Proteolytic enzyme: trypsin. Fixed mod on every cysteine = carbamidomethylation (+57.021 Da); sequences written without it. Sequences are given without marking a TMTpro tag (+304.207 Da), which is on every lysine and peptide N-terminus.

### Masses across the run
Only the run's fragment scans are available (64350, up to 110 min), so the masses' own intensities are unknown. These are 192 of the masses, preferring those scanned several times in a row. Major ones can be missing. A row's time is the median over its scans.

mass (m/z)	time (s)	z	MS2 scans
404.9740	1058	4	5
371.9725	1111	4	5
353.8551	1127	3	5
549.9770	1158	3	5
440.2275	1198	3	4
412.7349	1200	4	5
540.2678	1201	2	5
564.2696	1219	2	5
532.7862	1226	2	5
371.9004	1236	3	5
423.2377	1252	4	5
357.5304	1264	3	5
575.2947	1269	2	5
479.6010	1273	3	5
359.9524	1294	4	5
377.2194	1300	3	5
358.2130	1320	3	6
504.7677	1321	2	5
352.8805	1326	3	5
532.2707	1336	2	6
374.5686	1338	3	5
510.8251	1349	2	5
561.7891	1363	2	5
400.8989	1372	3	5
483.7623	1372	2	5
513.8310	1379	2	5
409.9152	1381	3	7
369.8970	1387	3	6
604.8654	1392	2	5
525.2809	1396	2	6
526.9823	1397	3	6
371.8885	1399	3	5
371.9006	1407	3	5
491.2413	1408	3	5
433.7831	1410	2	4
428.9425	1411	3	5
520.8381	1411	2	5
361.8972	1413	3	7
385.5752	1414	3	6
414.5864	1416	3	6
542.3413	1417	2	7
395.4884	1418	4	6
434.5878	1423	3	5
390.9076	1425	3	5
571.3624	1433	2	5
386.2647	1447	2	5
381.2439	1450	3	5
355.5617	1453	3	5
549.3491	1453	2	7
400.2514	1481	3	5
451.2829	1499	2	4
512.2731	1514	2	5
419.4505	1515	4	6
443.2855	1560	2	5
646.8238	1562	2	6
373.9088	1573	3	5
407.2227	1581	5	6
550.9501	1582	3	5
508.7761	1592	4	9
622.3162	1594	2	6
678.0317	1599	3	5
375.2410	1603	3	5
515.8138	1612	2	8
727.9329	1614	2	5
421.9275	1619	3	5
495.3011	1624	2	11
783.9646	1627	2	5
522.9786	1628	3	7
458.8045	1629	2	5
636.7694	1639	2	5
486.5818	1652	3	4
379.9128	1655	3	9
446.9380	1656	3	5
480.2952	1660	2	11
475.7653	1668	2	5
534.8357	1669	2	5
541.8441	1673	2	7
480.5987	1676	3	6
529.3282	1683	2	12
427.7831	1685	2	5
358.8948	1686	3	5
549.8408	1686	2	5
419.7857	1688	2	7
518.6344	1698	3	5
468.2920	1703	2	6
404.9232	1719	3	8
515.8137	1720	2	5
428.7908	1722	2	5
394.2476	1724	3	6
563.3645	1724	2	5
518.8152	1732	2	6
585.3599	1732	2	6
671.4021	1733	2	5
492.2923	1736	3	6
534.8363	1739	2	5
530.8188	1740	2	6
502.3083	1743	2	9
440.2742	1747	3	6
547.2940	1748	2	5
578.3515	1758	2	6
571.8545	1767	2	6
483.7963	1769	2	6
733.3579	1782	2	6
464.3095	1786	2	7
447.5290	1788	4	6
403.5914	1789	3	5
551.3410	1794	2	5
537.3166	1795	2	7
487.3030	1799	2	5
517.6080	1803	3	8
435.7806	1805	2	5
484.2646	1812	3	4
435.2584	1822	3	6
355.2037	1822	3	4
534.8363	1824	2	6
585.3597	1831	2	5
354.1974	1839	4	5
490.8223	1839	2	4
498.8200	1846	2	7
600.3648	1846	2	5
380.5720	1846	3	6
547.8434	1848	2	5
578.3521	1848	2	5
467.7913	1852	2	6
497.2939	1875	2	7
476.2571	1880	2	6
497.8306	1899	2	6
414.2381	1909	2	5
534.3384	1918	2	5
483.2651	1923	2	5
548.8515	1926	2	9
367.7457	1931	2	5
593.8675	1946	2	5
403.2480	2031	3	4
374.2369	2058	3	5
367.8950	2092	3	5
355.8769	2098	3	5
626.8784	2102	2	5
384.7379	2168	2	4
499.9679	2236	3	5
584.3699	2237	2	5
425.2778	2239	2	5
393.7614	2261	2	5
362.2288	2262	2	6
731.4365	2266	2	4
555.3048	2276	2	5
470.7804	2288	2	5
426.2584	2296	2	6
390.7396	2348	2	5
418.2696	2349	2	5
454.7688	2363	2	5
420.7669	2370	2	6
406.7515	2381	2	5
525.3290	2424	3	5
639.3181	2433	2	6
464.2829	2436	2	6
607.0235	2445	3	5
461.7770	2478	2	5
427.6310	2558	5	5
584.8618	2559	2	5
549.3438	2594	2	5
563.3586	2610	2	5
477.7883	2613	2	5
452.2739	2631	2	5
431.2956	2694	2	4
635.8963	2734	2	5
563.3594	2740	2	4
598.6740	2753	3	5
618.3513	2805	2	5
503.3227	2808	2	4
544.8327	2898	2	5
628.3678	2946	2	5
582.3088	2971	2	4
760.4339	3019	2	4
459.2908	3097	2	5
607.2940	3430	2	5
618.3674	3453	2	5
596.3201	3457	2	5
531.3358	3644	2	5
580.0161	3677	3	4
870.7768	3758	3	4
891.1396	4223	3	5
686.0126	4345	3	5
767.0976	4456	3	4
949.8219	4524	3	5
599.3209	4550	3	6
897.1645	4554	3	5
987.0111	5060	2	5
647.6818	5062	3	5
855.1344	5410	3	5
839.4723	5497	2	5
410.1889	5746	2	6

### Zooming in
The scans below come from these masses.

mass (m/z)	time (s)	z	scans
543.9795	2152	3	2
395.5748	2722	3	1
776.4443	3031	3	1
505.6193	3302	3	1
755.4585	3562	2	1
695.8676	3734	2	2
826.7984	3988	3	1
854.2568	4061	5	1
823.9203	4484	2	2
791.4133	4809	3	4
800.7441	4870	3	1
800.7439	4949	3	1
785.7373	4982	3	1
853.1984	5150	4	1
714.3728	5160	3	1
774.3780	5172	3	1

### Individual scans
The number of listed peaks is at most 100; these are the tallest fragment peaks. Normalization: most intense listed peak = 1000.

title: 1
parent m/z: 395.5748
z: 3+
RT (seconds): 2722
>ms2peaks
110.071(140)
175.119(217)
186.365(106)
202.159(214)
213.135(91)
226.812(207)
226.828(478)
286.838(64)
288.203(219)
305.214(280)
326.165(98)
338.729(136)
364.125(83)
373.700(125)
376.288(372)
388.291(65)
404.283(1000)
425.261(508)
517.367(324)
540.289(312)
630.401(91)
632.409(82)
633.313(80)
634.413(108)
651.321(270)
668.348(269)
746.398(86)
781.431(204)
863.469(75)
Identified fragments: {"175.12": "y1 +R", "288.20": "y2 +L", "425.26": "y3 +H", "213.14": "y3++", "540.29": "y4 +N[Deamidated]", "668.35": "y5 +Q", "781.43": "y6 +L", "404.28": "b1 +V", "517.37": "b2 +L", "651.32": "y5-NH3", "326.17": "y5-NH3++", "376.29": "a1", "110.07": "imm(H)", "305.21": "whole tag"}
Proposed sequence: VLQN[Deamidated]HLR [99%]

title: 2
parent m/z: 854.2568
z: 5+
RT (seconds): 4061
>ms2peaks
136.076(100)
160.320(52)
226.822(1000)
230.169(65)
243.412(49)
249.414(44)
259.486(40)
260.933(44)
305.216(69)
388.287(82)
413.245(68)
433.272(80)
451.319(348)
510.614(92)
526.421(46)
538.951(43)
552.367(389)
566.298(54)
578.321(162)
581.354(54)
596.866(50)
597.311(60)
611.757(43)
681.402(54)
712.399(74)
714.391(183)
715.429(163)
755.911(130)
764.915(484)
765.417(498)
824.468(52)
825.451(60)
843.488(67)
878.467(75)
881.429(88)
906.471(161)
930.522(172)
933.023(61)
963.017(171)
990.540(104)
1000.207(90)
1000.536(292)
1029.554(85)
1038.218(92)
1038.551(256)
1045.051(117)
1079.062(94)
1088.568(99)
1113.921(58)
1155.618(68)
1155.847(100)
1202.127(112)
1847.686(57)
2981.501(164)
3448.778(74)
Identified fragments: {"451.32": "y1 +K", "552.37": "y2 +T", "715.43": "y3 +Y", "843.49": "y4 +Q", "930.52": "y5 +S", "1155.62": "y7 +PQ", "578.32": "y7++", "933.02": "y10++ +YKN", "990.54": "y11++ +D", "433.27": "b1 +Q", "881.43": "b5", "714.39": "b7++ +NK", "764.92": "b8++ +T", "906.47": "b11++ +PEG", "963.02": "b12++ +L", "1202.13": "b16++", "1000.21": "b18+++ +YK", "1038.22": "b19+++ +N", "413.25": "y4-H2O++", "755.91": "b8-H2O++", "1079.06": "b14-H2O++", "136.08": "imm(Y)", "305.22": "whole tag", "765.42": "b8++ M+1", "1000.54": "b18+++ M+1", "1038.55": "b19+++ M+1"}
Proposed sequence: QFEGDNKTPEGLYSIDYKNPQSQYTK [99%]

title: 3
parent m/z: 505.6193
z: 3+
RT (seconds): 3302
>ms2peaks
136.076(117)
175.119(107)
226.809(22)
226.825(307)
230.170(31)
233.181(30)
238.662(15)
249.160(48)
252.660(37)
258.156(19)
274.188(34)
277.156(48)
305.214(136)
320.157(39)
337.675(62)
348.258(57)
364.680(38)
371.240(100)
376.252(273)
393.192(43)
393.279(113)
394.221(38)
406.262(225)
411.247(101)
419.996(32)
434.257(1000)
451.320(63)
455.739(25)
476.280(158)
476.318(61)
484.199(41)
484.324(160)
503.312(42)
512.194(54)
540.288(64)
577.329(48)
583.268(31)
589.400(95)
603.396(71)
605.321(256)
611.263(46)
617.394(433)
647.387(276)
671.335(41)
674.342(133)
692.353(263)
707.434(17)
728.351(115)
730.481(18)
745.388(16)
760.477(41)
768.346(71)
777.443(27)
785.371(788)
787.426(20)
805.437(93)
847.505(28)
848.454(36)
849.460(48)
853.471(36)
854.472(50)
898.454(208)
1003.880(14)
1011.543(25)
Identified fragments: {"175.12": "y1 +R", "274.19": "y2 +V", "411.25": "y3 +H", "540.29": "y4 +E", "671.34": "y5 +M", "728.35": "y6 +G", "364.68": "y6++", "785.37": "y7 +G", "393.19": "y7++", "898.45": "y8 +I", "1011.54": "y9 +I", "376.25": "b1 +A", "617.39": "b3 +QI", "730.48": "b4 +I", "394.22": "y3-NH3", "768.35": "y7-NH3", "348.26": "a1", "476.32": "a2", "589.40": "a3", "305.21": "whole tag"}
Proposed sequence: AQIIGGMEHVR [99%]

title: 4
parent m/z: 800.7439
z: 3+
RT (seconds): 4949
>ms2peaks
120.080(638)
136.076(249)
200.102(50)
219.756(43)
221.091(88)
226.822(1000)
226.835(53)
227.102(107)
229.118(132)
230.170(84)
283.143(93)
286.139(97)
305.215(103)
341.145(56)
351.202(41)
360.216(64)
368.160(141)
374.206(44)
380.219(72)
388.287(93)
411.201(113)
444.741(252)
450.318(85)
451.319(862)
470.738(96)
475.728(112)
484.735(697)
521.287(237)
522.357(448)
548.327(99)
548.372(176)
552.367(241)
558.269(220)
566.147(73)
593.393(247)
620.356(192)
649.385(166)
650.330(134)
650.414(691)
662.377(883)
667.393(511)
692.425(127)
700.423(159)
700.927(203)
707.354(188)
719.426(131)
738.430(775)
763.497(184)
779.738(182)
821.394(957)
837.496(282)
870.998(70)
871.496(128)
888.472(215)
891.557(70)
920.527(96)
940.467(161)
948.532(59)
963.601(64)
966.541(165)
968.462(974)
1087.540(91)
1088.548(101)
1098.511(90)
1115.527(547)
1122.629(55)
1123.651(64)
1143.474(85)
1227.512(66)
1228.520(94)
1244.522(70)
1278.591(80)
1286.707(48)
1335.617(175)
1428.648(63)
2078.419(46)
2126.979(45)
Identified fragments: {"451.32": "y1 +K", "552.37": "y2 +T", "667.39": "y3 +S[Formyl]", "738.43": "y4 +A", "837.50": "y5 +V", "966.54": "y6 +E", "1122.63": "y8 +GV", "940.47": "y14++", "521.29": "b2 +SE", "650.33": "b3 +E", "707.35": "b4 +G", "821.39": "b5 +N", "968.46": "b6 +F", "1115.53": "b7 +F", "1278.59": "b8 +Y", "1335.62": "b9 +G", "649.39": "y3-H2O", "948.53": "y6-H2O", "1098.51": "b7-NH3", "1087.54": "a7", "221.09": "int YG", "229.12": "int VE", "286.14": "int GVE", "368.16": "int FYG", "120.08": "imm(F)", "136.08": "imm(Y)", "305.22": "whole tag", "1088.55": "a7 M+1"}
Proposed sequence: SEEGNFFYGVEVAS[Formyl]TK [90%]

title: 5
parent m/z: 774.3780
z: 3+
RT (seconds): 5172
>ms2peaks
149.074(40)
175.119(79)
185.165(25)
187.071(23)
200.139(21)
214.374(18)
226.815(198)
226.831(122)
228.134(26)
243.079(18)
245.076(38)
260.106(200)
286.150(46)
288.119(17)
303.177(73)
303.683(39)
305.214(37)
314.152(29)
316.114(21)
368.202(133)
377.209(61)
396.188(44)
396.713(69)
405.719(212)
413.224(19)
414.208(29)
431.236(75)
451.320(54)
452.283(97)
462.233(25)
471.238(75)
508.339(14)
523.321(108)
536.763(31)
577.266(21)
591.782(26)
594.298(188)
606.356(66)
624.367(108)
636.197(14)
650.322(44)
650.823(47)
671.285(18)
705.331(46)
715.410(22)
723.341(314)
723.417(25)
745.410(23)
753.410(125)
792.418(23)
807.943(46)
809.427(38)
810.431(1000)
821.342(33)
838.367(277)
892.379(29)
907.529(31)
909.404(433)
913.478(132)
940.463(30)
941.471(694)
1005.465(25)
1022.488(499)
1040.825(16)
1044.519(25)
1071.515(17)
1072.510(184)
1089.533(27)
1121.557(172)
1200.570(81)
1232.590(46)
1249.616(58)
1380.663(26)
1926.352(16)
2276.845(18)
Identified fragments: {"175.12": "y1 +R", "303.18": "y2 +Q", "431.24": "y3 +Q", "594.30": "y4 +Y", "723.34": "y5 +E", "838.37": "y6 +D", "909.40": "y7 +A", "1022.49": "y8 +L", "1121.56": "y9 +V", "1249.62": "y10 +Q", "1380.66": "y11 +M", "452.28": "b1 +F", "523.32": "b2 +A", "624.37": "b3 +T", "753.41": "b4 +E", "810.43": "b5 +G", "941.47": "b6 +M", "1072.51": "b7 +M", "1200.57": "b8 +Q", "286.15": "y2-NH3", "413.22": "y3-H2O", "414.21": "y3-NH3", "577.27": "y4-NH3", "705.33": "y5-H2O", "821.34": "y6-NH3", "892.38": "y7-NH3", "1005.47": "y8-NH3", "1232.59": "y10-NH3", "606.36": "b3-H2O", "792.42": "b5-H2O", "913.48": "a6", "1044.52": "a7", "187.07": "int EG", "200.14": "int QV-CO", "228.13": "int QV", "245.08": "int DE", "260.11": "int MQ", "288.12": "int TEG", "316.11": "int ADE", "305.21": "whole tag"}
Proposed sequence: FATEGMMQVLADEYQQR [99%]

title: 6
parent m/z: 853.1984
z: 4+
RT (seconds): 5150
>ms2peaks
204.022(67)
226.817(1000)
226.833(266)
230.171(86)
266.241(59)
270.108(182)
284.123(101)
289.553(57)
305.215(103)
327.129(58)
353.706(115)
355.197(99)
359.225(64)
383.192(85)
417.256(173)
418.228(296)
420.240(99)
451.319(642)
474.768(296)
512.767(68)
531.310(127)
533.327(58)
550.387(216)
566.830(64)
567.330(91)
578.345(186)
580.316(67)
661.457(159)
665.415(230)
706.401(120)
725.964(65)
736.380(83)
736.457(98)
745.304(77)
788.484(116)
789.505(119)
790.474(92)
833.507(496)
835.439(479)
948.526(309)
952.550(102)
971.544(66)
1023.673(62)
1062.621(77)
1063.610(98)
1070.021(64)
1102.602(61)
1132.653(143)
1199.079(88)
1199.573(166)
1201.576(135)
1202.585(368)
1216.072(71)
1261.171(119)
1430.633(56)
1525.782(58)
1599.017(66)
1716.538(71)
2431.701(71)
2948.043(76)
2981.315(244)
Identified fragments: {"451.32": "y1 +K", "550.39": "y2 +V", "665.42": "y3 +D", "736.46": "y4 +A", "833.51": "y5 +P", "417.26": "y5++", "474.77": "y6++ +D", "1102.60": "y8 +PG", "580.32": "y9++ +G", "578.35": "b3 +SSV", "706.40": "b4 +Q", "835.44": "b5 +E", "948.53": "b6 +I", "1132.65": "b8 +LA", "270.11": "int PDG", "284.12": "int DPA", "327.13": "int NPD", "383.19": "int PDGI", "305.22": "whole tag"}
Proposed sequence: SSVQEILAYNPDGIMLTNGPGDPADVK [99%]

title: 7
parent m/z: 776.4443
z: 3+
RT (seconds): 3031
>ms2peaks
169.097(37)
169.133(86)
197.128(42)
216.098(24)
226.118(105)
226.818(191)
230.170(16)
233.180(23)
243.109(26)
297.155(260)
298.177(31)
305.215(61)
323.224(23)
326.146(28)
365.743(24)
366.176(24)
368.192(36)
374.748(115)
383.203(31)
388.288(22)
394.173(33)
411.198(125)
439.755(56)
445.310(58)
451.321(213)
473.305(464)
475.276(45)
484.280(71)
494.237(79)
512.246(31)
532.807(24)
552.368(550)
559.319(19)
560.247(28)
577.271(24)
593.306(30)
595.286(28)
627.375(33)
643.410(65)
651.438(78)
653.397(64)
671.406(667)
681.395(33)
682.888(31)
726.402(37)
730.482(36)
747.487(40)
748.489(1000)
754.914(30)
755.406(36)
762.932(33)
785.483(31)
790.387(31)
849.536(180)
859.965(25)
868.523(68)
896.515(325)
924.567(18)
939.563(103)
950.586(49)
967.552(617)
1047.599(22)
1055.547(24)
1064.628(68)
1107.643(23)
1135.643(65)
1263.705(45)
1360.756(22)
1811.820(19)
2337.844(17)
Identified fragments: {"451.32": "y1 +K", "552.37": "y2 +T", "651.44": "y3 +V", "748.49": "y4 +P", "374.75": "y4++", "849.54": "y5 +T", "950.59": "y6 +T", "1064.63": "y7 +N", "473.31": "b2 +PA", "671.41": "b4 +PT", "896.52": "b6 +PQ", "967.55": "b7 +A", "1135.64": "b9 +PA", "1263.71": "b10 +Q", "730.48": "y4-H2O", "365.74": "y4-H2O++", "653.40": "b4-H2O", "445.31": "a2", "643.41": "a4", "868.52": "a6", "939.56": "a7", "1107.64": "a9", "169.10": "int AP", "169.13": "int PV-CO", "197.13": "int PV", "216.10": "int NT", "226.12": "int PQ", "243.11": "int QN", "297.16": "int PQA", "298.18": "int TPV", "368.19": "int QAPA", "411.20": "int PAQN", "512.25": "int PAQNT", "593.31": "int PQAPAQ", "305.22": "whole tag"}
Proposed sequence: PAPTPQAPAQNTTPVTK [99%]

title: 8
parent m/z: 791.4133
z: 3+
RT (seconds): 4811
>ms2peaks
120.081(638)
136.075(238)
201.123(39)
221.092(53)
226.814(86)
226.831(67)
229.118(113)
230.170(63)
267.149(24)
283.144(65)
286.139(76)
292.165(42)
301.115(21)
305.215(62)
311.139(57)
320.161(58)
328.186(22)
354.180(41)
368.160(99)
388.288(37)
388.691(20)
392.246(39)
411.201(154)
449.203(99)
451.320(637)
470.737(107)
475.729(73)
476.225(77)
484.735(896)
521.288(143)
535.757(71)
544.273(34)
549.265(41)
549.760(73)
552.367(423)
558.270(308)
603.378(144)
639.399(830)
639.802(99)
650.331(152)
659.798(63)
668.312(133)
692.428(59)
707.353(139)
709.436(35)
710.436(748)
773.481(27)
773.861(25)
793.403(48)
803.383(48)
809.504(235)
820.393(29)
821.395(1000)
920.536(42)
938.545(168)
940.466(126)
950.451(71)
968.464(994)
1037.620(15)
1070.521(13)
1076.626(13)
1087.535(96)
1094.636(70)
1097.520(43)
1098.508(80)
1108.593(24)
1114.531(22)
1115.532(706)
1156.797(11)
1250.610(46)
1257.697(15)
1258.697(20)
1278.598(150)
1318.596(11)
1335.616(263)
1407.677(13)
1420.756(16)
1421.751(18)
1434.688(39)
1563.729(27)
Relative to scan 4, the neutral mass is about 27.99 Da lighter. The peaks in common include scan 4's b4, b5, b6, b7, b8, b9, y1 and y2. Shifted by that mass: that scan's y3 to 639.40, y4 to 710.44, y5 to 809.50, y6 to 938.55, y8 to 1094.64.
Identified fragments: {"451.32": "y1 +K", "552.37": "y2 +T", "639.40": "y3 +S", "710.44": "y4 +A", "809.50": "y5 +V", "938.55": "y6 +E", "1037.62": "y7 +V", "1094.64": "y8 +G", "1257.70": "y9 +Y", "392.25": "b1 +S", "521.29": "b2 +E", "650.33": "b3 +E", "707.35": "b4 +G", "821.40": "b5 +N", "968.46": "b6 +F", "1115.53": "b7 +F", "1278.60": "b8 +Y", "1335.62": "b9 +G", "1434.69": "b10 +V", "1563.73": "b11 +E", "692.43": "y4-H2O", "920.54": "y6-H2O", "1076.63": "y8-H2O", "803.38": "b5-H2O", "950.45": "b6-H2O", "1097.52": "b7-H2O", "1098.51": "b7-NH3", "1318.60": "b9-NH3", "793.40": "a5", "940.47": "a6", "1087.54": "a7", "201.12": "int VE-CO", "221.09": "int YG", "229.12": "int VE", "283.14": "int FY-CO", "286.14": "int GVE", "301.12": "int EGN", "311.14": "int FY", "320.16": "int YGV", "328.19": "int VEV", "368.16": "int FYG", "449.20": "int YGVE", "120.08": "imm(F)", "136.08": "imm(Y)", "305.22": "whole tag", "1258.70": "y9 M+1"}
Proposed sequence: SEEGNFFYGVEVASTK [99%]

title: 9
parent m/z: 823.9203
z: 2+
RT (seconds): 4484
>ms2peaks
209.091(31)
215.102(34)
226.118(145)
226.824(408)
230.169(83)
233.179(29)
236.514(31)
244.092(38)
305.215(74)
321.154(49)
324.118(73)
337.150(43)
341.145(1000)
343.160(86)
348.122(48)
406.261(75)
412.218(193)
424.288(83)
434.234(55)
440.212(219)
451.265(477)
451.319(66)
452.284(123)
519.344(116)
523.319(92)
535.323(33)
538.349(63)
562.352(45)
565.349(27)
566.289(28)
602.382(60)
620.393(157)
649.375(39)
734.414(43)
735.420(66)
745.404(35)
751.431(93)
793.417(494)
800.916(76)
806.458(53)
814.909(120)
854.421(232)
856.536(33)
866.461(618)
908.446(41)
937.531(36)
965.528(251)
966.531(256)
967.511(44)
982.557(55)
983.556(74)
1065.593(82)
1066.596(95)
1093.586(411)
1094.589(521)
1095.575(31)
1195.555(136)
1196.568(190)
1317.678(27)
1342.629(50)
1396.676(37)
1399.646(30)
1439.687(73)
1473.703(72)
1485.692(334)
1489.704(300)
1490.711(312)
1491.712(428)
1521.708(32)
Identified fragments: {"451.27": "y3 +LYR", "566.29": "y4 +D", "793.42": "y6 +LN", "908.45": "y7 +D", "1195.56": "y10 +ATS[Formyl]", "452.28": "b1 +F", "523.32": "b2 +A", "854.42": "b5 +TS[Formyl]D", "967.51": "b6 +L", "1196.57": "b8 +ND", "321.15": "y2-NH3", "434.23": "y3-NH3", "424.29": "a1", "814.91": "p-H2O++", "343.16": "int DLN", "305.22": "whole tag"}
Proposed sequence: FATS[Formyl]DLNDLYR [55%]; FAT[Formyl]SDLNDLYR [35%]
Too few site-determining ions to place the modification firmly.

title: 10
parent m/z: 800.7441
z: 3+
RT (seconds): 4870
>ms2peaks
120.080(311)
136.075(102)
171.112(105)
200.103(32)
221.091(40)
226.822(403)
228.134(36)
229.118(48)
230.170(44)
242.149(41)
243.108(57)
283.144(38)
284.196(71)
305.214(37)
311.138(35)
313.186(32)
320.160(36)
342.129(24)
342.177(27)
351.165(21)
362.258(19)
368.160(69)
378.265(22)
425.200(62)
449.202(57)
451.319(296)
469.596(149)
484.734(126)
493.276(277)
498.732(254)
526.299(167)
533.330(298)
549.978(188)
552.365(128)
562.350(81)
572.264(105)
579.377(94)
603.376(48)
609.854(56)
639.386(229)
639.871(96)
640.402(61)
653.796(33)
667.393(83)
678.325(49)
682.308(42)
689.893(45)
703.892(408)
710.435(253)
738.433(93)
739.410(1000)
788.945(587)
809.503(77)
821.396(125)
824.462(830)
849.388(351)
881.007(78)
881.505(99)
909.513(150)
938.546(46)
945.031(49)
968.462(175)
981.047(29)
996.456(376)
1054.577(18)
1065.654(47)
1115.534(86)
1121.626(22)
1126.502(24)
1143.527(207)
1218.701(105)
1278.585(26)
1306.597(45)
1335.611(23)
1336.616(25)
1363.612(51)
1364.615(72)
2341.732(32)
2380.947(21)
Against scan 8, the neutral mass is about 27.99 Da heavier. The peaks in common include scan 8's y1, y2, y4, y5 and y6. Shifted by that mass: that scan's b3 to 678.33, b5 to 849.39, b6 to 996.46, b7 to 1143.53, b8 to 1306.60.
Identified fragments: {"451.32": "y1 +K", "552.37": "y2 +T", "710.44": "y4 +AS", "809.50": "y5 +V", "938.55": "y6 +E", "678.33": "b3 +S[Formyl]EE", "849.39": "b5 +GN", "996.46": "b6 +F", "1143.53": "b7 +F", "1306.60": "b8 +Y", "1363.61": "b9 +G", "1126.50": "b7-NH3", "821.40": "a5", "968.46": "a6", "1115.53": "a7", "1278.59": "a8", "1335.61": "a9", "320.16": "int YGV", "368.16": "int FYG", "449.20": "int YGVE", "120.08": "imm(F)", "136.08": "imm(Y)", "305.21": "whole tag", "1336.62": "a9 M+1", "1364.62": "b9 M+1"}
Proposed sequence: S[Formyl]EEGNFFYGVEVASTK [85%]

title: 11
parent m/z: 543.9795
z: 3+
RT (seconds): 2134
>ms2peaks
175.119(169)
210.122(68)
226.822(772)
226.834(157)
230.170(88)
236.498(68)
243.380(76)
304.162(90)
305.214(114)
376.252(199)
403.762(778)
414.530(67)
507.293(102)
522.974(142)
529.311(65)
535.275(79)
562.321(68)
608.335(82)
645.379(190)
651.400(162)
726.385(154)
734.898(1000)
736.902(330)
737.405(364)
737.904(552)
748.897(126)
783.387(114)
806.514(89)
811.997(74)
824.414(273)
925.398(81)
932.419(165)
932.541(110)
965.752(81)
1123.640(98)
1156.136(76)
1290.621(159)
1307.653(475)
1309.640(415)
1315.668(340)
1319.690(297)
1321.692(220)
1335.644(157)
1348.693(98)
Identified fragments: {"175.12": "y1 +R", "806.51": "y4 +AQK", "403.76": "y4++", "1123.64": "y7 +TTD", "562.32": "y7++", "376.25": "b1 +A", "507.29": "b2 +M", "608.34": "b3 +T", "824.41": "b5 +TD", "305.21": "whole tag"}
Proposed sequence: AMTTDAQKR [98%]

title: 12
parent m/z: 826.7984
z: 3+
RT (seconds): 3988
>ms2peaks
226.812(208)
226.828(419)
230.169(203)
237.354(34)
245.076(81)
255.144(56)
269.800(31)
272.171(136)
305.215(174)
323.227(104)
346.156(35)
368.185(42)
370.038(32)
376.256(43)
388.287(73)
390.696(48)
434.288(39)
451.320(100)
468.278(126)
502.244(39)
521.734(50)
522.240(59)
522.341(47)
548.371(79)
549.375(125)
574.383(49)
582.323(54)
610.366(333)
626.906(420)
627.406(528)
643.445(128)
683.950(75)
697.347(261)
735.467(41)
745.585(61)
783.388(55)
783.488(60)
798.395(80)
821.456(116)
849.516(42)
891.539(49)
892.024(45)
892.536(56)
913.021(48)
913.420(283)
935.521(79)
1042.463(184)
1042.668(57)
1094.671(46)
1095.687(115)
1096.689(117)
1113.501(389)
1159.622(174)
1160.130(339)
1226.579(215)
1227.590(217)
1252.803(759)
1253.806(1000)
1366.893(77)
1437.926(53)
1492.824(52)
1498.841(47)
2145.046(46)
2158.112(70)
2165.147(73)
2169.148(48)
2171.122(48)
Identified fragments: {"272.17": "y2 +PR", "610.37": "y5 +PIQ", "1042.67": "y6 +K", "1252.80": "y8 +PL", "626.91": "y8++", "783.49": "y11++ +EAI", "468.28": "b1 +Y", "582.32": "b2 +N", "697.35": "b3 +D", "798.40": "b4 +T", "913.42": "b5 +D", "1042.46": "b6 +E", "1113.50": "b7 +A", "1226.58": "b8 +I", "255.14": "y2-NH3", "643.45": "int PLK", "305.22": "whole tag", "627.41": "y8++ M+1", "1227.59": "b8 M+1", "1253.81": "y8 M+1"}
Proposed sequence: YNDTDEAIPLKPIQPR [99%]

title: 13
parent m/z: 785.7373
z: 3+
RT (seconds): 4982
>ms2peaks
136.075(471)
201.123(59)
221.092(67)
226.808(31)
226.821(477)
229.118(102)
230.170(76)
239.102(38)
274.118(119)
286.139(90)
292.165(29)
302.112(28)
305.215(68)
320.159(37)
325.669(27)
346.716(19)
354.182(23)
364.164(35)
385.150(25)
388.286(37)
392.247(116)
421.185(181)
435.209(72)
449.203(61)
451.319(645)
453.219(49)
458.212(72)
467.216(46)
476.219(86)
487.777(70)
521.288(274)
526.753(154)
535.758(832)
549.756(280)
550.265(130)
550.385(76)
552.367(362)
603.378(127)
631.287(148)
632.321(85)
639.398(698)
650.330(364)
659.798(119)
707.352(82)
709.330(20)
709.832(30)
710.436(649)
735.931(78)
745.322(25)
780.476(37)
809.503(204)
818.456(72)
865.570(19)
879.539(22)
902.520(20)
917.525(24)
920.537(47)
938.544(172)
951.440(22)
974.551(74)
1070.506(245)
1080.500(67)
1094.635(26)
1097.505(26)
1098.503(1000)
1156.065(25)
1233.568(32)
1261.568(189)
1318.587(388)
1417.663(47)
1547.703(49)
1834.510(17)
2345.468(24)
Relative to scan 8, this peptide measures about 17.03 Da lighter. Recurring here: scan 8's b4, y1, y2, y3, y4, y5, y6 and y8. Moved by the same mass: that scan's b6 to 951.44, b7 to 1098.50, b8 to 1261.57, b9 to 1318.59, b10 to 1417.66.
Identified fragments: {"451.32": "y1 +K", "552.37": "y2 +T", "639.40": "y3 +S", "710.44": "y4 +A", "809.50": "y5 +V", "938.54": "y6 +E", "1094.64": "y8 +GV", "392.25": "b1 +S", "521.29": "b2 +E", "650.33": "b3 +E", "707.35": "b4 +G", "951.44": "b6 +N[Ammonia-loss]F", "1098.50": "b7 +F", "1261.57": "b8 +Y", "1318.59": "b9 +G", "1417.66": "b10 +V", "346.72": "y4-H2O++", "920.54": "y6-H2O", "632.32": "b3-H2O", "1080.50": "b7-H2O", "1070.51": "a7", "1233.57": "a8", "201.12": "int VE-CO", "221.09": "int YG", "229.12": "int VE", "286.14": "int GVE", "302.11": "int GN[Ammonia-loss]F", "320.16": "int YGV", "449.20": "int YGVE", "136.08": "imm(Y)", "305.22": "whole tag"}
Proposed sequence: SEEGN[Ammonia-loss]FFYGVEVASTK [75%]

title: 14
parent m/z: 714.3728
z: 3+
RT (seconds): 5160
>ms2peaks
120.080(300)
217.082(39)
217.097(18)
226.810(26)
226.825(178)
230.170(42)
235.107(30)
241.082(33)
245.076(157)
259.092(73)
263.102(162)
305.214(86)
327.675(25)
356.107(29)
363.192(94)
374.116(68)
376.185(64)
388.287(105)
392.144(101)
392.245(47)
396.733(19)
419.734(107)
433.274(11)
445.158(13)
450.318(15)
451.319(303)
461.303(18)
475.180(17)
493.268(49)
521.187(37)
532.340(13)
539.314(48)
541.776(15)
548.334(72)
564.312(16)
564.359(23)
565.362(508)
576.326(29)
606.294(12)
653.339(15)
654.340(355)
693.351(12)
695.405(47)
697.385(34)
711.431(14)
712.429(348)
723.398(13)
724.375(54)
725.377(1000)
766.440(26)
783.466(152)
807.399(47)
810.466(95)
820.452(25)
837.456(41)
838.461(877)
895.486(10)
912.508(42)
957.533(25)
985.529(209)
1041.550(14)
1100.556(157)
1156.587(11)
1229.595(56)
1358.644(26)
Identified fragments: {"451.32": "y1 +K", "565.36": "y2 +N", "712.43": "y3 +F", "783.47": "y4 +A", "912.51": "y5 +E", "1041.55": "y6 +E", "1156.59": "y7 +D", "392.25": "b1 +S", "539.31": "b2 +F", "654.34": "b3 +D", "725.38": "b4 +A", "838.46": "b5 +L", "985.53": "b6 +F", "1100.56": "b7 +D", "1229.60": "b8 +E", "1358.64": "b9 +E", "548.33": "y2-NH3", "695.41": "y3-NH3", "766.44": "y4-NH3", "895.49": "y5-NH3", "820.45": "b5-H2O", "697.39": "a4", "810.47": "a5", "957.53": "a6", "217.08": "int DE-CO", "235.11": "int FD-CO", "241.08": "int EE-H2O", "245.08": "int DE", "259.09": "int EE", "263.10": "int FD", "356.11": "int DEE-H2O", "374.12": "int DEE", "376.19": "int LFD", "392.14": "int FDE", "445.16": "int DEEA", "521.19": "int FDEE", "120.08": "imm(F)", "305.21": "whole tag"}
Proposed sequence: SFDALFDEEAFNK [99%]

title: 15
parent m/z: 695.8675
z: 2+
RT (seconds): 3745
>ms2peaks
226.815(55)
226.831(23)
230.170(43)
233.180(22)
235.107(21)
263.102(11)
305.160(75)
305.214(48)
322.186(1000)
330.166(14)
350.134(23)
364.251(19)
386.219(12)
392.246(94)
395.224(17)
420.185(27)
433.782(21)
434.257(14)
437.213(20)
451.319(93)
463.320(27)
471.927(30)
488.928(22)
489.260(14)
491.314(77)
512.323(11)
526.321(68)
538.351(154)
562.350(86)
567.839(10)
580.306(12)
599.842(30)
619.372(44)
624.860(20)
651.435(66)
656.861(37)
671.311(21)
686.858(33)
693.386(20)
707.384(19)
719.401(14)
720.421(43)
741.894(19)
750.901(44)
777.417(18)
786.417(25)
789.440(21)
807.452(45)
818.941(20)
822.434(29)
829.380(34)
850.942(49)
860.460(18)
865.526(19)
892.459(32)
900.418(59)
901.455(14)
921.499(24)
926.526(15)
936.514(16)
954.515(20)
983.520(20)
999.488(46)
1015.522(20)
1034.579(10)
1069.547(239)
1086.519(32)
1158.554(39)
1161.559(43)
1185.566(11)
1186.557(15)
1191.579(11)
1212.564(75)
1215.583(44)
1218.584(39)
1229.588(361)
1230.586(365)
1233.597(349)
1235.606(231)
Identified fragments: {"322.19": "y2 +FR", "437.21": "y3 +D", "671.31": "y5 +SF", "829.38": "y7 +GT", "900.42": "y8 +A", "999.49": "y9 +V", "392.25": "b1 +S", "491.31": "b2 +V", "562.35": "b3 +A", "619.37": "b4 +G", "720.42": "b5 +T", "807.45": "b6 +S", "954.52": "b7 +F", "1069.55": "b8 +D", "305.16": "y2-NH3", "420.19": "y3-NH3", "789.44": "b6-H2O", "936.51": "b7-H2O", "364.25": "a1", "463.32": "a2", "926.53": "a7", "686.86": "p-H2O++", "235.11": "int SF", "263.10": "int FD", "350.13": "int SFD", "305.21": "whole tag"}
Proposed sequence: SVAGTSFDFR [99%]

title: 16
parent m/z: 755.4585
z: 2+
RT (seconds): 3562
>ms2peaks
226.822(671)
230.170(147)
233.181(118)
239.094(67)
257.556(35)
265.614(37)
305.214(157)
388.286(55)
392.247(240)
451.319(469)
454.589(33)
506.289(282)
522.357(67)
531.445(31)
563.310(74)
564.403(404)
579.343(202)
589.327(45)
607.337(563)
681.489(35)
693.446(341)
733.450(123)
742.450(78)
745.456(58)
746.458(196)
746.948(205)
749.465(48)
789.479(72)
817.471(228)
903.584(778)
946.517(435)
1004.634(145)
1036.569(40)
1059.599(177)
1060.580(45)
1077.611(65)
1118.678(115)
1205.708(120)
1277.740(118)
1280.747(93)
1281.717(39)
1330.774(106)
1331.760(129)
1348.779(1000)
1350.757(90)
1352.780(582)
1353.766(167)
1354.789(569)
Identified fragments: {"451.32": "y1 +K", "564.40": "y2 +L", "693.45": "y3 +E", "903.58": "y5 +PI", "1004.63": "y6 +T", "1118.68": "y7 +N", "392.25": "b1 +S", "506.29": "b2 +N", "607.34": "b3 +T", "817.47": "b5 +PI", "946.52": "b6 +E", "1059.60": "b7 +L", "589.33": "b3-H2O", "579.34": "a3", "789.48": "a5", "746.46": "p-H2O++", "746.95": "p-NH3++", "305.21": "whole tag"}
Proposed sequence: SNTPIELK [99%]

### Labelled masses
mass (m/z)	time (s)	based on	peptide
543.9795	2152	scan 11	AMTTDAQKR
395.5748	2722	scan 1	VLQN[Deamidated]HLR
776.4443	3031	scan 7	PAPTPQAPAQNTTPVTK
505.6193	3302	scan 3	AQIIGGMEHVR
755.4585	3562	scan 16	SNTPIELK
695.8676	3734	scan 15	SVAGTSFDFR
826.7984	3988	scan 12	YNDTDEAIPLKPIQPR
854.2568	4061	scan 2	QFEGDNKTPEGLYSIDYKNPQSQYTK
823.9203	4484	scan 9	FATS[Formyl]DLNDLYR (site uncertain)
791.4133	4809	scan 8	SEEGNFFYGVEVASTK
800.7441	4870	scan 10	S[Formyl]EEGNFFYGVEVASTK
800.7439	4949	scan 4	SEEGNFFYGVEVAS[Formyl]TK
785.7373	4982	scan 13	SEEGN[Ammonia-loss]FFYGVEVASTK (uncertain)
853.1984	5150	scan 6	SSVQEILAYNPDGIMLTNGPGDPADVK
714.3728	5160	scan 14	SFDALFDEEAFNK
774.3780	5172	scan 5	FATEGMMQVLADEYQQR